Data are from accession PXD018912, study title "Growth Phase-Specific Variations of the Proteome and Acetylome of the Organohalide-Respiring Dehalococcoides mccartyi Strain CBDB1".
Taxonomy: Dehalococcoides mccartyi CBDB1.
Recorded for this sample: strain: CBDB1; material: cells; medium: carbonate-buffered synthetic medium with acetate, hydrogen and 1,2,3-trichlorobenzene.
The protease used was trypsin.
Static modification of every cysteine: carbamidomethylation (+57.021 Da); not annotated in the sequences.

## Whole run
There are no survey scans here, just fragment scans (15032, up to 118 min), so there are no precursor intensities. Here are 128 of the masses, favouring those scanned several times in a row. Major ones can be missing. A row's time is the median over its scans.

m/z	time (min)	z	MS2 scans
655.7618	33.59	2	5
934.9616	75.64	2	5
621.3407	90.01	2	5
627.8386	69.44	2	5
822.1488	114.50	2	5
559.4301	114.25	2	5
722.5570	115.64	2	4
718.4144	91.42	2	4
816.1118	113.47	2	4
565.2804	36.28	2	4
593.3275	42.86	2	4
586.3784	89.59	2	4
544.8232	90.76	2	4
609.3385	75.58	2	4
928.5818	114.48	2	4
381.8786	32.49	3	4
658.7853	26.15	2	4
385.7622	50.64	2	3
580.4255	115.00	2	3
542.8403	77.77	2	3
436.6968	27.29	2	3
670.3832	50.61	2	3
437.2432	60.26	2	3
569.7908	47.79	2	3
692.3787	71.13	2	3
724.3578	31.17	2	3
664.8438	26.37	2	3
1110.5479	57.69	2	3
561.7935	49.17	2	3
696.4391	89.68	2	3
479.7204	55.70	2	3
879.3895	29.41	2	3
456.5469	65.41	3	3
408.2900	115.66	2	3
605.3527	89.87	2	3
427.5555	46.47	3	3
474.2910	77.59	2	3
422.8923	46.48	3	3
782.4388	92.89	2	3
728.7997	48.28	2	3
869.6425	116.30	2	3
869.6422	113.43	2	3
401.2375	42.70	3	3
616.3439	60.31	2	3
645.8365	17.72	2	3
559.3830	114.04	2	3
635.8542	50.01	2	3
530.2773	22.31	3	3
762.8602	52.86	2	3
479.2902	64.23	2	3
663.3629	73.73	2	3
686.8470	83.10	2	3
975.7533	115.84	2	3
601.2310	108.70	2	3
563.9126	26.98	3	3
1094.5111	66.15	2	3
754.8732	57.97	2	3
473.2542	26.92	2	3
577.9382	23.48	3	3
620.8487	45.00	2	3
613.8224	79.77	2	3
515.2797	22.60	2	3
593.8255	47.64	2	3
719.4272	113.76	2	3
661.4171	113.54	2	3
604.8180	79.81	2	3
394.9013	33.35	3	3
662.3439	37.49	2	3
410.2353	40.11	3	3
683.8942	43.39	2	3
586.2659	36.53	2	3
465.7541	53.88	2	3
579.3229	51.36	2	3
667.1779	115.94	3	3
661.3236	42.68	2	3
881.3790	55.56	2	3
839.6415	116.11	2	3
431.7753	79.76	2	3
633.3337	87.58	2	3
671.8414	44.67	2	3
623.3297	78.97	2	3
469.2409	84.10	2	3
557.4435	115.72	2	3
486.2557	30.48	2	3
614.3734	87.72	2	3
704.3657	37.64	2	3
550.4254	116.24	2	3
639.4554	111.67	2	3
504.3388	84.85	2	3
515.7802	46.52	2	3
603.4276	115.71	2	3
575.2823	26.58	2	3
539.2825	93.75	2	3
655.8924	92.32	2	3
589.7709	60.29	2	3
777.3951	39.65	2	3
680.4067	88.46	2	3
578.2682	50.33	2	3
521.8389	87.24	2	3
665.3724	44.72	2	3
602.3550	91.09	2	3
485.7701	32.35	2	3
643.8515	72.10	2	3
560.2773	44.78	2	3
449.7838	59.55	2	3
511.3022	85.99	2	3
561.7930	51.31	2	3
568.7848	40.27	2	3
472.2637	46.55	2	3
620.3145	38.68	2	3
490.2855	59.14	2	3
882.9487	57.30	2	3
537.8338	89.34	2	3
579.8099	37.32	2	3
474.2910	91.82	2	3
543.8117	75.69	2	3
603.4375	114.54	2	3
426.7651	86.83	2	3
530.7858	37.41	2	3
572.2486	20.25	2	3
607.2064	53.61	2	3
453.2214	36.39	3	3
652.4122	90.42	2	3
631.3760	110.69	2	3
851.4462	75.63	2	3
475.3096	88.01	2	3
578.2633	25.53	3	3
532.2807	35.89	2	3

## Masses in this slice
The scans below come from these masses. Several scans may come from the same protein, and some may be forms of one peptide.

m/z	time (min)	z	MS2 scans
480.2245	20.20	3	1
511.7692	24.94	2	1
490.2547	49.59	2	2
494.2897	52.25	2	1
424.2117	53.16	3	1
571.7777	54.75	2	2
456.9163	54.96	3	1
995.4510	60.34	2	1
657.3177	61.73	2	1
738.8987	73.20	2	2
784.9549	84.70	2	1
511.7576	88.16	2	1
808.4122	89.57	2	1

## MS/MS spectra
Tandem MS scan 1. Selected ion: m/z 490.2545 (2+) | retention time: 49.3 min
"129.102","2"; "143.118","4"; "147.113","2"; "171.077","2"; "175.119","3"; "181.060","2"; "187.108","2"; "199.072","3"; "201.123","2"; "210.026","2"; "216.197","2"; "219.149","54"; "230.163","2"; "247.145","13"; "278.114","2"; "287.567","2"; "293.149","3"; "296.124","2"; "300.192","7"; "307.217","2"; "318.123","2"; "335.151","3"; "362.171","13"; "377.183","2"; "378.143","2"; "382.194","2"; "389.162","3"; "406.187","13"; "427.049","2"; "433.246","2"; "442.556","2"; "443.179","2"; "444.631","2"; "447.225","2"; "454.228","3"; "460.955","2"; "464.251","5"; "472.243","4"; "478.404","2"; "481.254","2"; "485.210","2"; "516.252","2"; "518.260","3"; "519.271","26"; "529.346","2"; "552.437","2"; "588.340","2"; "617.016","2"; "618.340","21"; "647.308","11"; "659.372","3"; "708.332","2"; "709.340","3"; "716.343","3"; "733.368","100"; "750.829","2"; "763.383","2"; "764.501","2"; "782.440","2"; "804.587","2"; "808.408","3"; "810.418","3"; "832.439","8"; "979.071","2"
Candidate: FVDVIACR
Confidence: 99%
Protein: Ornithine carbamoyltransferase (argF, A0A916KN29)
Peak labels: 733.368 (y6), 219.149 (a2), 519.271 (y4), 618.340 (y5), 406.187 (y3), 247.145 (b2), 362.171 (b3), 832.439 (y7), 716.343 (y6-NH3), 389.162 (y3-NH3), 175.119 (y1), 335.151 (y2), 481.254 (precursor-H2O(2+)), 318.123 (y2-NH3)

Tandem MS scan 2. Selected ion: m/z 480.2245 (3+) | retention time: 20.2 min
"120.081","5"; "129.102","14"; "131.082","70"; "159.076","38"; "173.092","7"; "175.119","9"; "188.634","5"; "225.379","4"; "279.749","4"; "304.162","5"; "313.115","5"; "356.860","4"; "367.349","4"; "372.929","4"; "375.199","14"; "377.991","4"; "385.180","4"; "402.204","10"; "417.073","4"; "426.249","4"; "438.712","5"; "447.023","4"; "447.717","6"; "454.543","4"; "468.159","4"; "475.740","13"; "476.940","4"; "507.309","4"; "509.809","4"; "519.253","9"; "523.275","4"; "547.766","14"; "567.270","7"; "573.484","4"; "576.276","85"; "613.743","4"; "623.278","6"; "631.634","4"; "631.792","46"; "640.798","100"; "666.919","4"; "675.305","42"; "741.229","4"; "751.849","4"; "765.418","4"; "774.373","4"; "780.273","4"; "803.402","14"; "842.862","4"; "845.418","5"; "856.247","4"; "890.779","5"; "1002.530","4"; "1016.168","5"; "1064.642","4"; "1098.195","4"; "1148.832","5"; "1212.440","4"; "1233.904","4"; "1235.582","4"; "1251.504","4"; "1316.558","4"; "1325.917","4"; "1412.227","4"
Candidate: SAEGGSFKGNEAER
Confidence: 99%
Protein: 3-dehydroquinate dehydratase (aroD, Q3ZZN2)
Peak labels: 640.798 (y12(2+)), 576.276 (y11(2+)), 131.082 (a2), 631.792 (y12-H2O(2+)), 675.305 (y6), 159.076 (b2), 547.766 (y10(2+)), 803.402 (y7), 375.199 (y3), 475.740 (y8(2+)), 402.204 (y7(2+)), 519.253 (y9(2+)), 175.119 (y1), 567.270 (y11-H2O(2+)), 120.081 (imm F), 304.162 (y2)

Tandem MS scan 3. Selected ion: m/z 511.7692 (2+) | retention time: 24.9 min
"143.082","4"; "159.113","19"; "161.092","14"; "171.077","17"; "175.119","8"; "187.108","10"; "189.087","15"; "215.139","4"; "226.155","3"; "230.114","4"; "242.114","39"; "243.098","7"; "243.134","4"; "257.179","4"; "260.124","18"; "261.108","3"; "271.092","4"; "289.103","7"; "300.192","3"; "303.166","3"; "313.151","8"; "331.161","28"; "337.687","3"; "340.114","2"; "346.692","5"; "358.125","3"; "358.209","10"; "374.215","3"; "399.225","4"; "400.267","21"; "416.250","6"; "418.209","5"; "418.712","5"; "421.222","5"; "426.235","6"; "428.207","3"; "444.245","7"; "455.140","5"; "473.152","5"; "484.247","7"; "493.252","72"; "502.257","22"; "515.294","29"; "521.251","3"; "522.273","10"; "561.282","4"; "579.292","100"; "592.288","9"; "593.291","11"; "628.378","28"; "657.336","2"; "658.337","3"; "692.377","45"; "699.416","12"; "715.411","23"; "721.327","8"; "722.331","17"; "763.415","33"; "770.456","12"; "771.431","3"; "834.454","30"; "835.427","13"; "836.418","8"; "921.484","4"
Candidate: TSAALGTVM[+15.9949]R
Confidence: 99%
Protein: Cob(I)alamin adenosyltransferase (cobA, A0A916KMU1)
Peak labels: 579.292 (y5), 692.377 (y6), 242.114 (b3-H2O), 763.415 (y7), 834.454 (y8), 515.294 (y5-CH4SO), 628.378 (y6-CH4SO), 331.161 (b4), 260.124 (b3), 171.077 (b2-H2O), 189.087 (b2), 161.092 (a2), 699.416 (y7-CH4SO), 770.456 (y8-CH4SO), 522.273 (y4), 175.119 (y1), 313.151 (b4-H2O), 444.245 (b5), 416.250 (a5), 426.235 (b5-H2O), 421.222 (y3), 346.692 (y6(2+)), 561.282 (y5-H2O), 143.082 (int(AA)), 921.484 (y9), 230.114 (int(SAA)), 303.166 (a4), 337.687 (y6-H2O(2+))
Likely interfering peptide: SVIEAM[+15.9949]AAGR [z=2] - 187.108 (b2), 300.192 (b3), 374.215 (y4), 521.251 (y5), 592.288 (y6), 721.327 (y7)

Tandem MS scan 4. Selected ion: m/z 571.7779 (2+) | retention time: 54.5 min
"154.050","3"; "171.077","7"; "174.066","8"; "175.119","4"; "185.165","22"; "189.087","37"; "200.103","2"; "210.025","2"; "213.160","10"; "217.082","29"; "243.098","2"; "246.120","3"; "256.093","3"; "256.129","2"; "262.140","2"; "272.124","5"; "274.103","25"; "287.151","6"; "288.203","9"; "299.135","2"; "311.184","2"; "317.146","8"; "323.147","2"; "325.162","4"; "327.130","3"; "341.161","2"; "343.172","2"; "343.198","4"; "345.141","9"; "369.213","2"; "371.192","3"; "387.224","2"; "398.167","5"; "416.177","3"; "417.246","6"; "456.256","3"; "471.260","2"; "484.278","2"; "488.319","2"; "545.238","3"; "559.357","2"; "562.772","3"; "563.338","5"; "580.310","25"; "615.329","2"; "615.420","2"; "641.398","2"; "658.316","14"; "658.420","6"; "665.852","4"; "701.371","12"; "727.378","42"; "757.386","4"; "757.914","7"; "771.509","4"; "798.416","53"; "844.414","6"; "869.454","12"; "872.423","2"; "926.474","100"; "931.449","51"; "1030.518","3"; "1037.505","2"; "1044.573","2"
Candidate: SEGAAFYELR
Confidence: 99%
Protein: 3-dehydroquinate dehydratase (aroD, Q3ZZN2)
Peak labels: 926.474 (y8), 798.416 (y6), 727.378 (y5), 189.087 (a2), 217.082 (b2), 274.103 (b3), 580.310 (y4), 869.454 (y7), 288.203 (y2), 345.141 (b4), 317.146 (a4), 417.246 (y3), 398.167 (b5-H2O), 175.119 (y1), 327.130 (b4-H2O), 416.177 (b5), 256.093 (b3-H2O), 545.238 (b6-H2O), 562.772 (precursor-H2O(2+)), 200.103 (int(GAA)), 1037.505 (y9-H2O)

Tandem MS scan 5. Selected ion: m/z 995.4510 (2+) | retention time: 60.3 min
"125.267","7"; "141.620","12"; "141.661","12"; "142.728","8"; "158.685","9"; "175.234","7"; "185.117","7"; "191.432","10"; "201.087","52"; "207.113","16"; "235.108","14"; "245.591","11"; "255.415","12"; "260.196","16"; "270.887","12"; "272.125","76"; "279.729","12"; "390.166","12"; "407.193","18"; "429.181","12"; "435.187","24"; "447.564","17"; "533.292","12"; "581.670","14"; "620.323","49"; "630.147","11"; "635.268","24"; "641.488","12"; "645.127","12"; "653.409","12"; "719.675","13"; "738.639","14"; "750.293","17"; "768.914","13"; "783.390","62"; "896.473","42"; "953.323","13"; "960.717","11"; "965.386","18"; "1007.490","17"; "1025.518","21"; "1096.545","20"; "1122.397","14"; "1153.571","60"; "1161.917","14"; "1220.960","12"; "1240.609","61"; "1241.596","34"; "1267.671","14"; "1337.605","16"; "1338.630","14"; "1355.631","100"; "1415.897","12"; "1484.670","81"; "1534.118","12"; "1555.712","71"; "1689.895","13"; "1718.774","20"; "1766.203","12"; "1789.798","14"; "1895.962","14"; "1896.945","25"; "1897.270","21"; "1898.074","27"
Candidate: AEAYAEDSGAELYSGTDLK
Confidence: 99%
Protein: Ornithine carbamoyltransferase (argF, A0A916KN29)
Peak labels: 1355.631 (y13), 1484.670 (y14), 272.125 (b3), 1555.712 (y15), 783.390 (y7), 1240.609 (y12), 1153.571 (y11), 201.087 (b2), 620.323 (y6), 896.473 (y8), 435.187 (b4), 635.268 (b6), 1025.518 (y9), 1096.545 (y10), 1718.774 (y16), 407.193 (a4), 965.386 (b10), 1007.490 (y9-H2O), 750.293 (b7), 260.196 (y2), 1337.605 (y13-H2O), 207.113 (int(AY-CO)), 235.108 (int(AY)), 1789.798 (y17), 533.292 (y5)

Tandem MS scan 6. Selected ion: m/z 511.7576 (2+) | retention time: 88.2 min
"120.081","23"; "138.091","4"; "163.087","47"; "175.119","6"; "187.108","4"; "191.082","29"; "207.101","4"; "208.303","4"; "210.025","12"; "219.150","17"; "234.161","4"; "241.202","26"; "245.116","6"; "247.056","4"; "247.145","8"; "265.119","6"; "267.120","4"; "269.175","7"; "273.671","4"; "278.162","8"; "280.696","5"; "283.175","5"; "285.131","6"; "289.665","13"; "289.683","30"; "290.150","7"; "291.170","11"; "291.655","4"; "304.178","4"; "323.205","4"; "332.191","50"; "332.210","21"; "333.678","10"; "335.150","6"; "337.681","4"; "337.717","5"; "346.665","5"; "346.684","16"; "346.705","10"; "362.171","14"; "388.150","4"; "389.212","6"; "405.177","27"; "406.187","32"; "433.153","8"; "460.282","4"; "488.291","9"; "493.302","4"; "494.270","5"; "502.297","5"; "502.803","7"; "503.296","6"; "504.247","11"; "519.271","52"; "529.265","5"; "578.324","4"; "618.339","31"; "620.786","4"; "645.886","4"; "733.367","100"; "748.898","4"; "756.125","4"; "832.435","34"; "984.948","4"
Compared with scan 1, the neutral mass is about 43.01 Da heavier. The peaks in common include scan 1's y1, y2, y3, y4, y5, y6 and y7. Moved by the same mass: scan 1's b2 to 290.150, b3 to 405.177.
Candidate: [+43.0058]-FVDVIACR
Confidence: 90%
Protein: Ornithine carbamoyltransferase (argF, A0A916KN29)
Peak labels: 733.367 (y6), 519.271 (y4), 163.087 (a1), 832.435 (y7), 406.187 (y3), 618.339 (y5), 191.082 (b1), 405.177 (b3), 120.081 (imm F), 504.247 (b4), 290.150 (b2), 335.150 (y2), 175.119 (y1)

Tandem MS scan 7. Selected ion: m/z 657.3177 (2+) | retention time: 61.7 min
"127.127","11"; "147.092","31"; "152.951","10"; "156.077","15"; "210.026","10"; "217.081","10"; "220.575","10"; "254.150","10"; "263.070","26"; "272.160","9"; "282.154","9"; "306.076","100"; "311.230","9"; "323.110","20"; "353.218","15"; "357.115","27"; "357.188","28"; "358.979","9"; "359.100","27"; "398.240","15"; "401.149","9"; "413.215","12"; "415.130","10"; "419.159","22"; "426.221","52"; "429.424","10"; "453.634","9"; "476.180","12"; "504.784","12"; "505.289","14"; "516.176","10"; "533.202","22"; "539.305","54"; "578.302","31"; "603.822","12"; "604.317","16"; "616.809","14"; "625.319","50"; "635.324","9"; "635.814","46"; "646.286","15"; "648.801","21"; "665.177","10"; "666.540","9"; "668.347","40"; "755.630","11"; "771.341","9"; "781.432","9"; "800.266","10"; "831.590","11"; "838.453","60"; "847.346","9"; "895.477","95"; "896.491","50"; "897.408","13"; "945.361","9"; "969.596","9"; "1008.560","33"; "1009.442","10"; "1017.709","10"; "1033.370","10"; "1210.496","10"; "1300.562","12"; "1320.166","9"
Candidate: [+43.0058]-DM[+15.9949]LGGLEIGGRH
Confidence: 80%
Protein: Ornithine carbamoyltransferase (argF, A0A916KN29), if the peptide is right
Peak labels: 306.076 (b2), 895.477 (y9), 838.453 (y8), 539.305 (y5), 426.221 (y4), 625.319 (precursor-CH4SO(2+)), 668.347 (y6), 1008.560 (y10), 578.302 (y11(2+)), 419.159 (b3), 533.202 (b5), 648.801 (precursor-NH3(2+)), 646.286 (b6), 156.077 (y1), 505.289 (y10(2+) M+1), 476.180 (b4), 504.784 (y10(2+)), 781.432 (y7), 401.149 (b3-H2O)

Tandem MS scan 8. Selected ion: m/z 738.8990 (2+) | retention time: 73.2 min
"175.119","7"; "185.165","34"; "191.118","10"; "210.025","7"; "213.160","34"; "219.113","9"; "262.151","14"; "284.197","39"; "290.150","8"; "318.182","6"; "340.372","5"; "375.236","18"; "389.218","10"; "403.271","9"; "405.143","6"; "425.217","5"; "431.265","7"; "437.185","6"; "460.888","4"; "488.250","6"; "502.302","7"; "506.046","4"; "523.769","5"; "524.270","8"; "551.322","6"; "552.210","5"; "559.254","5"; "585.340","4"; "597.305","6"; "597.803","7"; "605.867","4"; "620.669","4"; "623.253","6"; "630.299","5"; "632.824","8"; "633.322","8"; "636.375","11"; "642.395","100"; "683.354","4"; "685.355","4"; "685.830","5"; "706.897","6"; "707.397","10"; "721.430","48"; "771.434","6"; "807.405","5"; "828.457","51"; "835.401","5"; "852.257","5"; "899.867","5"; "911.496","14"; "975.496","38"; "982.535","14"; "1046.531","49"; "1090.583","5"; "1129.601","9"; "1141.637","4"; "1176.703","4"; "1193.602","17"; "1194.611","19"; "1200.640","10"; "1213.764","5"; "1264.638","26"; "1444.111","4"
Candidate: IVAFAM[+15.9949]GEPGILSR
Confidence: 99%
Protein: 3-dehydroquinate dehydratase (aroD, Q3ZZN2)
Peak labels: 642.395 (y6), 828.457 (y8), 1046.531 (y10), 284.197 (b3), 975.496 (y9), 185.165 (a2), 213.160 (b2), 1264.638 (y12), 1194.611 (y11 M+1), 375.236 (y3), 1193.602 (y11), 262.151 (y2), 911.496 (y9-CH4SO), 982.535 (y10-CH4SO), 389.218 (int(VAFA)), 1200.640 (y12-CH4SO), 191.118 (int(AF-CO)), 707.397 (precursor-CH4SO(2+) M+1), 1129.601 (y11-CH4SO), 403.271 (a4), 219.113 (int(AF)), 633.322 (y12(2+) M+1), 632.824 (y12(2+)), 290.150 (int(AFA)), 431.265 (b4), 502.302 (b5), 597.803 (y11(2+) M+1), 175.119 (y1), 706.897 (precursor-CH4SO(2+)), 318.182 (int(VAF)), 771.434 (y7), 437.185 (int(AFAM[+15.9949])), 597.305 (y11(2+)), 405.143 (int(AM[+15.9949]GE)), 488.250 (y9(2+)), 835.401 (b8), 523.769 (y10(2+)), 807.405 (a8), 585.340 (b6-CH4SO)

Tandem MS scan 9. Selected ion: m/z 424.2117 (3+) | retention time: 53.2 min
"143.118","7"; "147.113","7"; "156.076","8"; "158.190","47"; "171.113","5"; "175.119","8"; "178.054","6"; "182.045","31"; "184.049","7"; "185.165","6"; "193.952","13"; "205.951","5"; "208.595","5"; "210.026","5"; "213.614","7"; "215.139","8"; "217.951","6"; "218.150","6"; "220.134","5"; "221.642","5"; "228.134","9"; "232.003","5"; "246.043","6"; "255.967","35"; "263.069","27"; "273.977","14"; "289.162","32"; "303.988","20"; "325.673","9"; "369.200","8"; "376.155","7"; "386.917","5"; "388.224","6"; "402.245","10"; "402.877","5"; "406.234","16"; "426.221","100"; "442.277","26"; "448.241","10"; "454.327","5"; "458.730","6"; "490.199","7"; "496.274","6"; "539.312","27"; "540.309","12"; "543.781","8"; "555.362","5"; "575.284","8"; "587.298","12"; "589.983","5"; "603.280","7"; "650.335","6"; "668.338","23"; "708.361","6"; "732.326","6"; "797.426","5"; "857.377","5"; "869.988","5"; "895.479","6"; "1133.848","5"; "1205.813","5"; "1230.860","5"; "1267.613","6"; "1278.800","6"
Candidate: DM[+15.9949]LGGLEIGGRH
Confidence: 99%
Protein: Ornithine carbamoyltransferase (argF, A0A916KN29)
Peak labels: 426.221 (y4), 539.312 (y5), 263.069 (b2), 668.338 (y6), 448.241 (y9(2+)), 325.673 (y6-H2O(2+)), 228.134 (int(LGG)), 369.200 (y3), 575.284 (a6), 156.076 (y1), 603.280 (b6), 490.199 (b5), 213.614 (y4(2+)), 376.155 (b3), 650.335 (y6-H2O), 895.479 (y9), 496.274 (y10-NH3(2+)), 732.326 (b7), 402.877 (precursor-CH4SO(3+))

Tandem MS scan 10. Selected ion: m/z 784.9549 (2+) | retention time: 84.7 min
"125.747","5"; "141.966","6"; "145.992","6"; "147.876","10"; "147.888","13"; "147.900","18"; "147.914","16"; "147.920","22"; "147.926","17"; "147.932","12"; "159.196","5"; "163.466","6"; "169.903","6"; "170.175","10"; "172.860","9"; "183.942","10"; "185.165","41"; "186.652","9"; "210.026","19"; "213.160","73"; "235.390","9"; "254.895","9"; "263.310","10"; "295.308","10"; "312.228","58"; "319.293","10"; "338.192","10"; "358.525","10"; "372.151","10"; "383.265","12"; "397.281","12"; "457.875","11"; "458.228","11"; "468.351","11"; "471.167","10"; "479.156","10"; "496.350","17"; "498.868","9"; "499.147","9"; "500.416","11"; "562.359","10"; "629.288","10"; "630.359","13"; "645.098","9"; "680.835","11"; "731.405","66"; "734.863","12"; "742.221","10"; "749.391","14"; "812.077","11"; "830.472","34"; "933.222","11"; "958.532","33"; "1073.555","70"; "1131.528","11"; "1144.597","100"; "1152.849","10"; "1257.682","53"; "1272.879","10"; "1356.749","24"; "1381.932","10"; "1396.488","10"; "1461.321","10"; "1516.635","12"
Candidate: LVVLADQVTELVNR
Confidence: 99%
Protein: Cob(I)alamin adenosyltransferase (cobA, A0A916KMU1)
Peak labels: 1144.597 (y10), 213.160 (b2), 1073.555 (y9), 731.405 (y6), 312.228 (b3), 1257.682 (y11), 185.165 (a2), 830.472 (y7), 958.532 (y8), 1356.749 (y12), 496.350 (b5), 630.359 (y5), 383.265 (int(VVLA)), 468.351 (a5), 458.228 (int(QVTE))

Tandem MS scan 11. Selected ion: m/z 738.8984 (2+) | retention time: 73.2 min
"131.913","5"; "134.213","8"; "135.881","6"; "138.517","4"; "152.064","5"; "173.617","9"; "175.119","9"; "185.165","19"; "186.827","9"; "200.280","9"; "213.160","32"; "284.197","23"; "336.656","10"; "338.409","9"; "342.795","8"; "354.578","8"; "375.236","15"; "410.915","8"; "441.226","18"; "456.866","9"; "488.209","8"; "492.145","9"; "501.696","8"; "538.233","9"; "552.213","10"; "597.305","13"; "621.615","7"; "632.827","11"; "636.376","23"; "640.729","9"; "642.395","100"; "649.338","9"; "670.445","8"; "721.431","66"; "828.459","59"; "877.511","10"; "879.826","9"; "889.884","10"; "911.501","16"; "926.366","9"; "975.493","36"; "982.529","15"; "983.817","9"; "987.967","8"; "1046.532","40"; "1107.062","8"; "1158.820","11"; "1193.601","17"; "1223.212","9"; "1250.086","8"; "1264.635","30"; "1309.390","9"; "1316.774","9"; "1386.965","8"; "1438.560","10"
Same precursor as scan 8 and at about the same time. The peaks in common include scan 8's y6, y8, y9, y10, y11, y11(2+), y12 and y12(2+).
Candidate: IVAFAM[+15.9949]GEPGILSR
Confidence: 99%
Protein: 3-dehydroquinate dehydratase (aroD, Q3ZZN2)
Peak labels: 642.395 (y6), 828.459 (y8), 1046.532 (y10), 975.493 (y9), 213.160 (b2), 1264.635 (y12), 284.197 (b3), 185.165 (a2), 1193.601 (y11), 911.501 (y9-CH4SO), 375.236 (y3), 982.529 (y10-CH4SO), 597.305 (y11(2+)), 632.827 (y12(2+)), 649.338 (b6), 175.119 (y1)

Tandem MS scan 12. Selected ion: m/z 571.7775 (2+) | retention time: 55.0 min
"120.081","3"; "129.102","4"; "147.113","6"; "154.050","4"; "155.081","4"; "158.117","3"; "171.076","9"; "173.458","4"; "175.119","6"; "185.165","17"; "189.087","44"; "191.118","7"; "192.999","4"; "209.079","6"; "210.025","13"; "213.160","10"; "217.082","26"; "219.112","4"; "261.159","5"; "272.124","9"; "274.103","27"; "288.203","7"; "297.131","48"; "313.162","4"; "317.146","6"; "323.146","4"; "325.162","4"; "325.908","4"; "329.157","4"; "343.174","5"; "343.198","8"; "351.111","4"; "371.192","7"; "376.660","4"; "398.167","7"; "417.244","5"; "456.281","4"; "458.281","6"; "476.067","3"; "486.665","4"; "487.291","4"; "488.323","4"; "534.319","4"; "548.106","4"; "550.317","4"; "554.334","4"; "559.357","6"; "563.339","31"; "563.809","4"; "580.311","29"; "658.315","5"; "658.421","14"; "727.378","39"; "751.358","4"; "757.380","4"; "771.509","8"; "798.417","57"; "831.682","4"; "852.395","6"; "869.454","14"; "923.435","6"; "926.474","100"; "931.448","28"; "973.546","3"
The same precursor as scan 4. Recurring here: scan 4's y1, y2, y3, y4, y5, y6, y7 and y8.
Candidate: SEGAAFYELR
Confidence: 99%
Protein: 3-dehydroquinate dehydratase (aroD, Q3ZZN2)
Peak labels: 926.474 (y8), 798.417 (y6), 189.087 (a2), 727.378 (y5), 580.311 (y4), 274.103 (b3), 217.082 (b2), 869.454 (y7), 398.167 (b5-H2O), 191.118 (int(AF-CO)), 288.203 (y2), 175.119 (y1), 417.244 (y3), 219.112 (int(AF)), 120.081 (imm F)

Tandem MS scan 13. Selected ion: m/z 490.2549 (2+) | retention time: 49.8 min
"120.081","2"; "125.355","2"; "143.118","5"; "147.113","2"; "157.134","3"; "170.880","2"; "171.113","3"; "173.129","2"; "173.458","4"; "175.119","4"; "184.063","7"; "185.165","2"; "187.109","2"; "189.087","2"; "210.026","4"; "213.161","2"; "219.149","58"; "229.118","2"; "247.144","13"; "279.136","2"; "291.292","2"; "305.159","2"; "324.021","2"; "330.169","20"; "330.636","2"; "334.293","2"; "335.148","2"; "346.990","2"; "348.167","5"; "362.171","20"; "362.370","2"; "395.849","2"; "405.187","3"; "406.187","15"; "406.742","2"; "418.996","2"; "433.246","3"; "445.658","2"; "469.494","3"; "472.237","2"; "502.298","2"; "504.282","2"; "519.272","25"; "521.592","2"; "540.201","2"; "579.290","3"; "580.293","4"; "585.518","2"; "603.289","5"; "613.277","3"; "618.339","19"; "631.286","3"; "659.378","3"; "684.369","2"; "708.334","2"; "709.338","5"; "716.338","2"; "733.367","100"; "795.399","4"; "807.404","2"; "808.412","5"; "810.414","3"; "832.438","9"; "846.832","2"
The same precursor as scan 1. Recurring here: that scan's b3, y1, y2, y3, y4, y5, y6 and y7.
Candidate: FVDVIACR
Confidence: 99%
Protein: Ornithine carbamoyltransferase (argF, A0A916KN29)
Peak labels: 733.367 (y6), 219.149 (a2), 519.272 (y4), 362.171 (b3), 618.339 (y5), 406.187 (y3), 247.144 (b2), 832.438 (y7), 175.119 (y1), 335.148 (y2), 185.165 (int(VI-CO)), 120.081 (imm F), 213.161 (int(VI)), 716.338 (y6-NH3)

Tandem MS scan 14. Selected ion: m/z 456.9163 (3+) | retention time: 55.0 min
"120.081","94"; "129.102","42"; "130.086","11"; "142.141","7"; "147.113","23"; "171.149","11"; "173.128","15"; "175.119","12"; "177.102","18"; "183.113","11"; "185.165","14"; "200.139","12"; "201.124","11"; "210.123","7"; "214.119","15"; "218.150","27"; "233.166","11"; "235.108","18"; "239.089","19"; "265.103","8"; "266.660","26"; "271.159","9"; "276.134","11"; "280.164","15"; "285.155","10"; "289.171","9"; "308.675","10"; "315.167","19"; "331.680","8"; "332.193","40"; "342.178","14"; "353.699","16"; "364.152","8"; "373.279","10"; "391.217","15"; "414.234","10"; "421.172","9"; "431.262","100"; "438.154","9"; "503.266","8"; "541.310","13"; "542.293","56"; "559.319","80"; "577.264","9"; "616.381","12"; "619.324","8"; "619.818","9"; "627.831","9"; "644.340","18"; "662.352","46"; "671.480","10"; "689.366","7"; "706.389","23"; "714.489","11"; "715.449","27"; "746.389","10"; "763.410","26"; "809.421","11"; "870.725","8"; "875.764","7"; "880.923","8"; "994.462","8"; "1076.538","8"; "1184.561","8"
Candidate: LKDFTGFQVNAK with an M+1 precursor
Confidence: 99%
Protein: Ornithine carbamoyltransferase (argF, A0A916KN29)
Peak labels: 431.262 (y4), 120.081 (imm F), 559.319 (y5), 542.293 (y5-NH3), 662.352 (b6), 129.102 (y1-H2O), 332.193 (y3), 218.150 (y2), 763.410 (y7), 147.113 (y1), 706.389 (y6), 315.167 (y3-NH3), 644.340 (b6-H2O), 353.699 (y6(2+)), 280.164 (y5(2+)), 214.119 (int(VN)), 342.178 (int(QVN)), 200.139 (y2-H2O), 201.124 (y2-NH3), 130.086 (y1-NH3), 809.421 (b7), 276.134 (int(FQ)), 746.389 (y7-NH3), 414.234 (y4-NH3), 285.155 (int(VNA)), 421.172 (int(DFTG)), 627.831 (y11(2+)), 364.152 (int(DFT)), 331.680 (b6(2+)), 689.366 (y6-NH3)

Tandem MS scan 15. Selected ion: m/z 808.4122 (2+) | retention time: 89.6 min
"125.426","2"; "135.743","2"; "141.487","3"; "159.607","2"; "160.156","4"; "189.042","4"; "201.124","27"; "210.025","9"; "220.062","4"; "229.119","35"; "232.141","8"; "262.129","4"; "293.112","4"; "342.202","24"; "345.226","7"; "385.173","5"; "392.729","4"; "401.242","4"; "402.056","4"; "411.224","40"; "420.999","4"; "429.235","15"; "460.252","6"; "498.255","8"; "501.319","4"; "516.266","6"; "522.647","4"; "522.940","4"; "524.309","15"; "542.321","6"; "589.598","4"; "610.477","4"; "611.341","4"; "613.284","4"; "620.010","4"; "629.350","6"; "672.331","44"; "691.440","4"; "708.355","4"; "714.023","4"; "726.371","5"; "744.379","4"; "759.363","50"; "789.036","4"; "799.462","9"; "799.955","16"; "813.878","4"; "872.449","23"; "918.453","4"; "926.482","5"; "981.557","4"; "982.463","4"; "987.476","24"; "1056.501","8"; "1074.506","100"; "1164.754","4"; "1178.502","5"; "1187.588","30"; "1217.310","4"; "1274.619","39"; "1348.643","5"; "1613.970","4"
Candidate: DLLSISDLSPDDIGR
Confidence: 99%
Protein: Ornithine carbamoyltransferase (argF, A0A916KN29)
Peak labels: 1074.506 (y10), 759.363 (y7), 672.331 (y6), 411.224 (b4-H2O), 1274.619 (y12), 229.119 (b2), 1187.588 (y11), 201.124 (a2), 987.476 (y9), 342.202 (b3), 872.449 (y8), 429.235 (b4), 524.309 (b5-H2O), 232.141 (y2), 1056.501 (y10-H2O), 345.226 (y3), 542.321 (b5), 460.252 (y4), 629.350 (b6), 726.371 (b7-H2O), 926.482 (b9-H2O), 611.341 (b6-H2O), 744.379 (b7), 401.242 (a4)

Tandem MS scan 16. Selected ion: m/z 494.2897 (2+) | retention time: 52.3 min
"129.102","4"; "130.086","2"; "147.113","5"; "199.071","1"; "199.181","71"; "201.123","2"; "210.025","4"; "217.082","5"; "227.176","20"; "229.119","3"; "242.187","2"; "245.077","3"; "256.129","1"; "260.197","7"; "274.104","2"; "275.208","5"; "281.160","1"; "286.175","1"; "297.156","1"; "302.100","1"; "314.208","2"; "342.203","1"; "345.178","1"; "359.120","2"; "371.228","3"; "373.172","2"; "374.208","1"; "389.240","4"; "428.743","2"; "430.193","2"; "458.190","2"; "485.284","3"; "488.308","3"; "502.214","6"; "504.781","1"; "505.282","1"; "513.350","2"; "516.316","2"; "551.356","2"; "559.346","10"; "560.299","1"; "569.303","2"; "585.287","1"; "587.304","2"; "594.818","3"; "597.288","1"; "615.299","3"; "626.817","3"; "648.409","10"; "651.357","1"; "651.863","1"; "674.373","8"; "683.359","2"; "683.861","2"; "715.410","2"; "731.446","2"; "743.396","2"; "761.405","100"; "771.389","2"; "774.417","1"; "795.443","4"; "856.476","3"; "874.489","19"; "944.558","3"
Candidate: LLSDAVELK
Confidence: 99%
Protein: Ornithine carbamoyltransferase (argF, A0A916KN29)
Peak labels: 761.405 (y7), 199.181 (a2), 227.176 (b2), 874.489 (y8), 559.346 (y5), 674.373 (y6), 260.197 (y2), 147.113 (y1), 129.102 (y1-H2O), 389.240 (y3), 485.284 (precursor-H2O(2+)), 229.119 (int(VE)), 856.476 (y8-H2O), 488.308 (y4), 371.228 (y3-H2O), 373.172 (int(SDAV)), 130.086 (y1-NH3), 743.396 (y7-H2O), 274.104 (int(SDA)), 242.187 (y2-H2O), 201.123 (int(LS)), 314.208 (b3), 428.743 (y8-H2O(2+))
Likely interfering peptide: ILDEGGVM[+15.9949]PYIKK [z=3] - 275.208 (y2), 342.203 (b3), 551.356 (y4), 585.287 (b6), 648.409 (y5), 795.443 (y6)

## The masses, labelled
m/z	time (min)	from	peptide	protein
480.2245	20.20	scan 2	SAEGGSFKGNEAER	aroD
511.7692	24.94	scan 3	TSAALGTVM[+15.9949]R	cobA
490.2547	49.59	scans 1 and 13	FVDVIACR	argF
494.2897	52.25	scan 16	LLSDAVELK	argF
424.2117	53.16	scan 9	DM[+15.9949]LGGLEIGGRH	argF
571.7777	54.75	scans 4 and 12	SEGAAFYELR	aroD
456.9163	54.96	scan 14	LKDFTGFQVNAK with an M+1 precursor	argF
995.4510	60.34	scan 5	AEAYAEDSGAELYSGTDLK	argF
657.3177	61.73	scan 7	[+43.0058]-DM[+15.9949]LGGLEIGGRH (uncertain)	argF, if the peptide is right
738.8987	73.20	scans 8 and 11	IVAFAM[+15.9949]GEPGILSR	aroD
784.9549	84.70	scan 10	LVVLADQVTELVNR	cobA
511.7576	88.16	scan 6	[+43.0058]-FVDVIACR	argF
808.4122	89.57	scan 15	DLLSISDLSPDDIGR	argF

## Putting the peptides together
- Scans 1, 5, 6, 9, 13, 14, 15 and 16: 6 peptides of Ornithine carbamoyltransferase (argF, A0A916KN29). These scans cover residues 5-28, 93-100, 192-210, 237-248 and 300-311 of its 311 residues. Scan 7 may belong here too.
- Scans 2, 4, 8, 11 and 12: 3 peptides of 3-dehydroquinate dehydratase (aroD, Q3ZZN2). These scans cover residues 22-31, 57-70 and 165-178 of its 222 residues.
- Scans 3 and 10: 2 peptides of Cob(I)alamin adenosyltransferase (cobA, A0A916KMU1). These scans cover residues 26-35 and 153-166 of its 182 residues.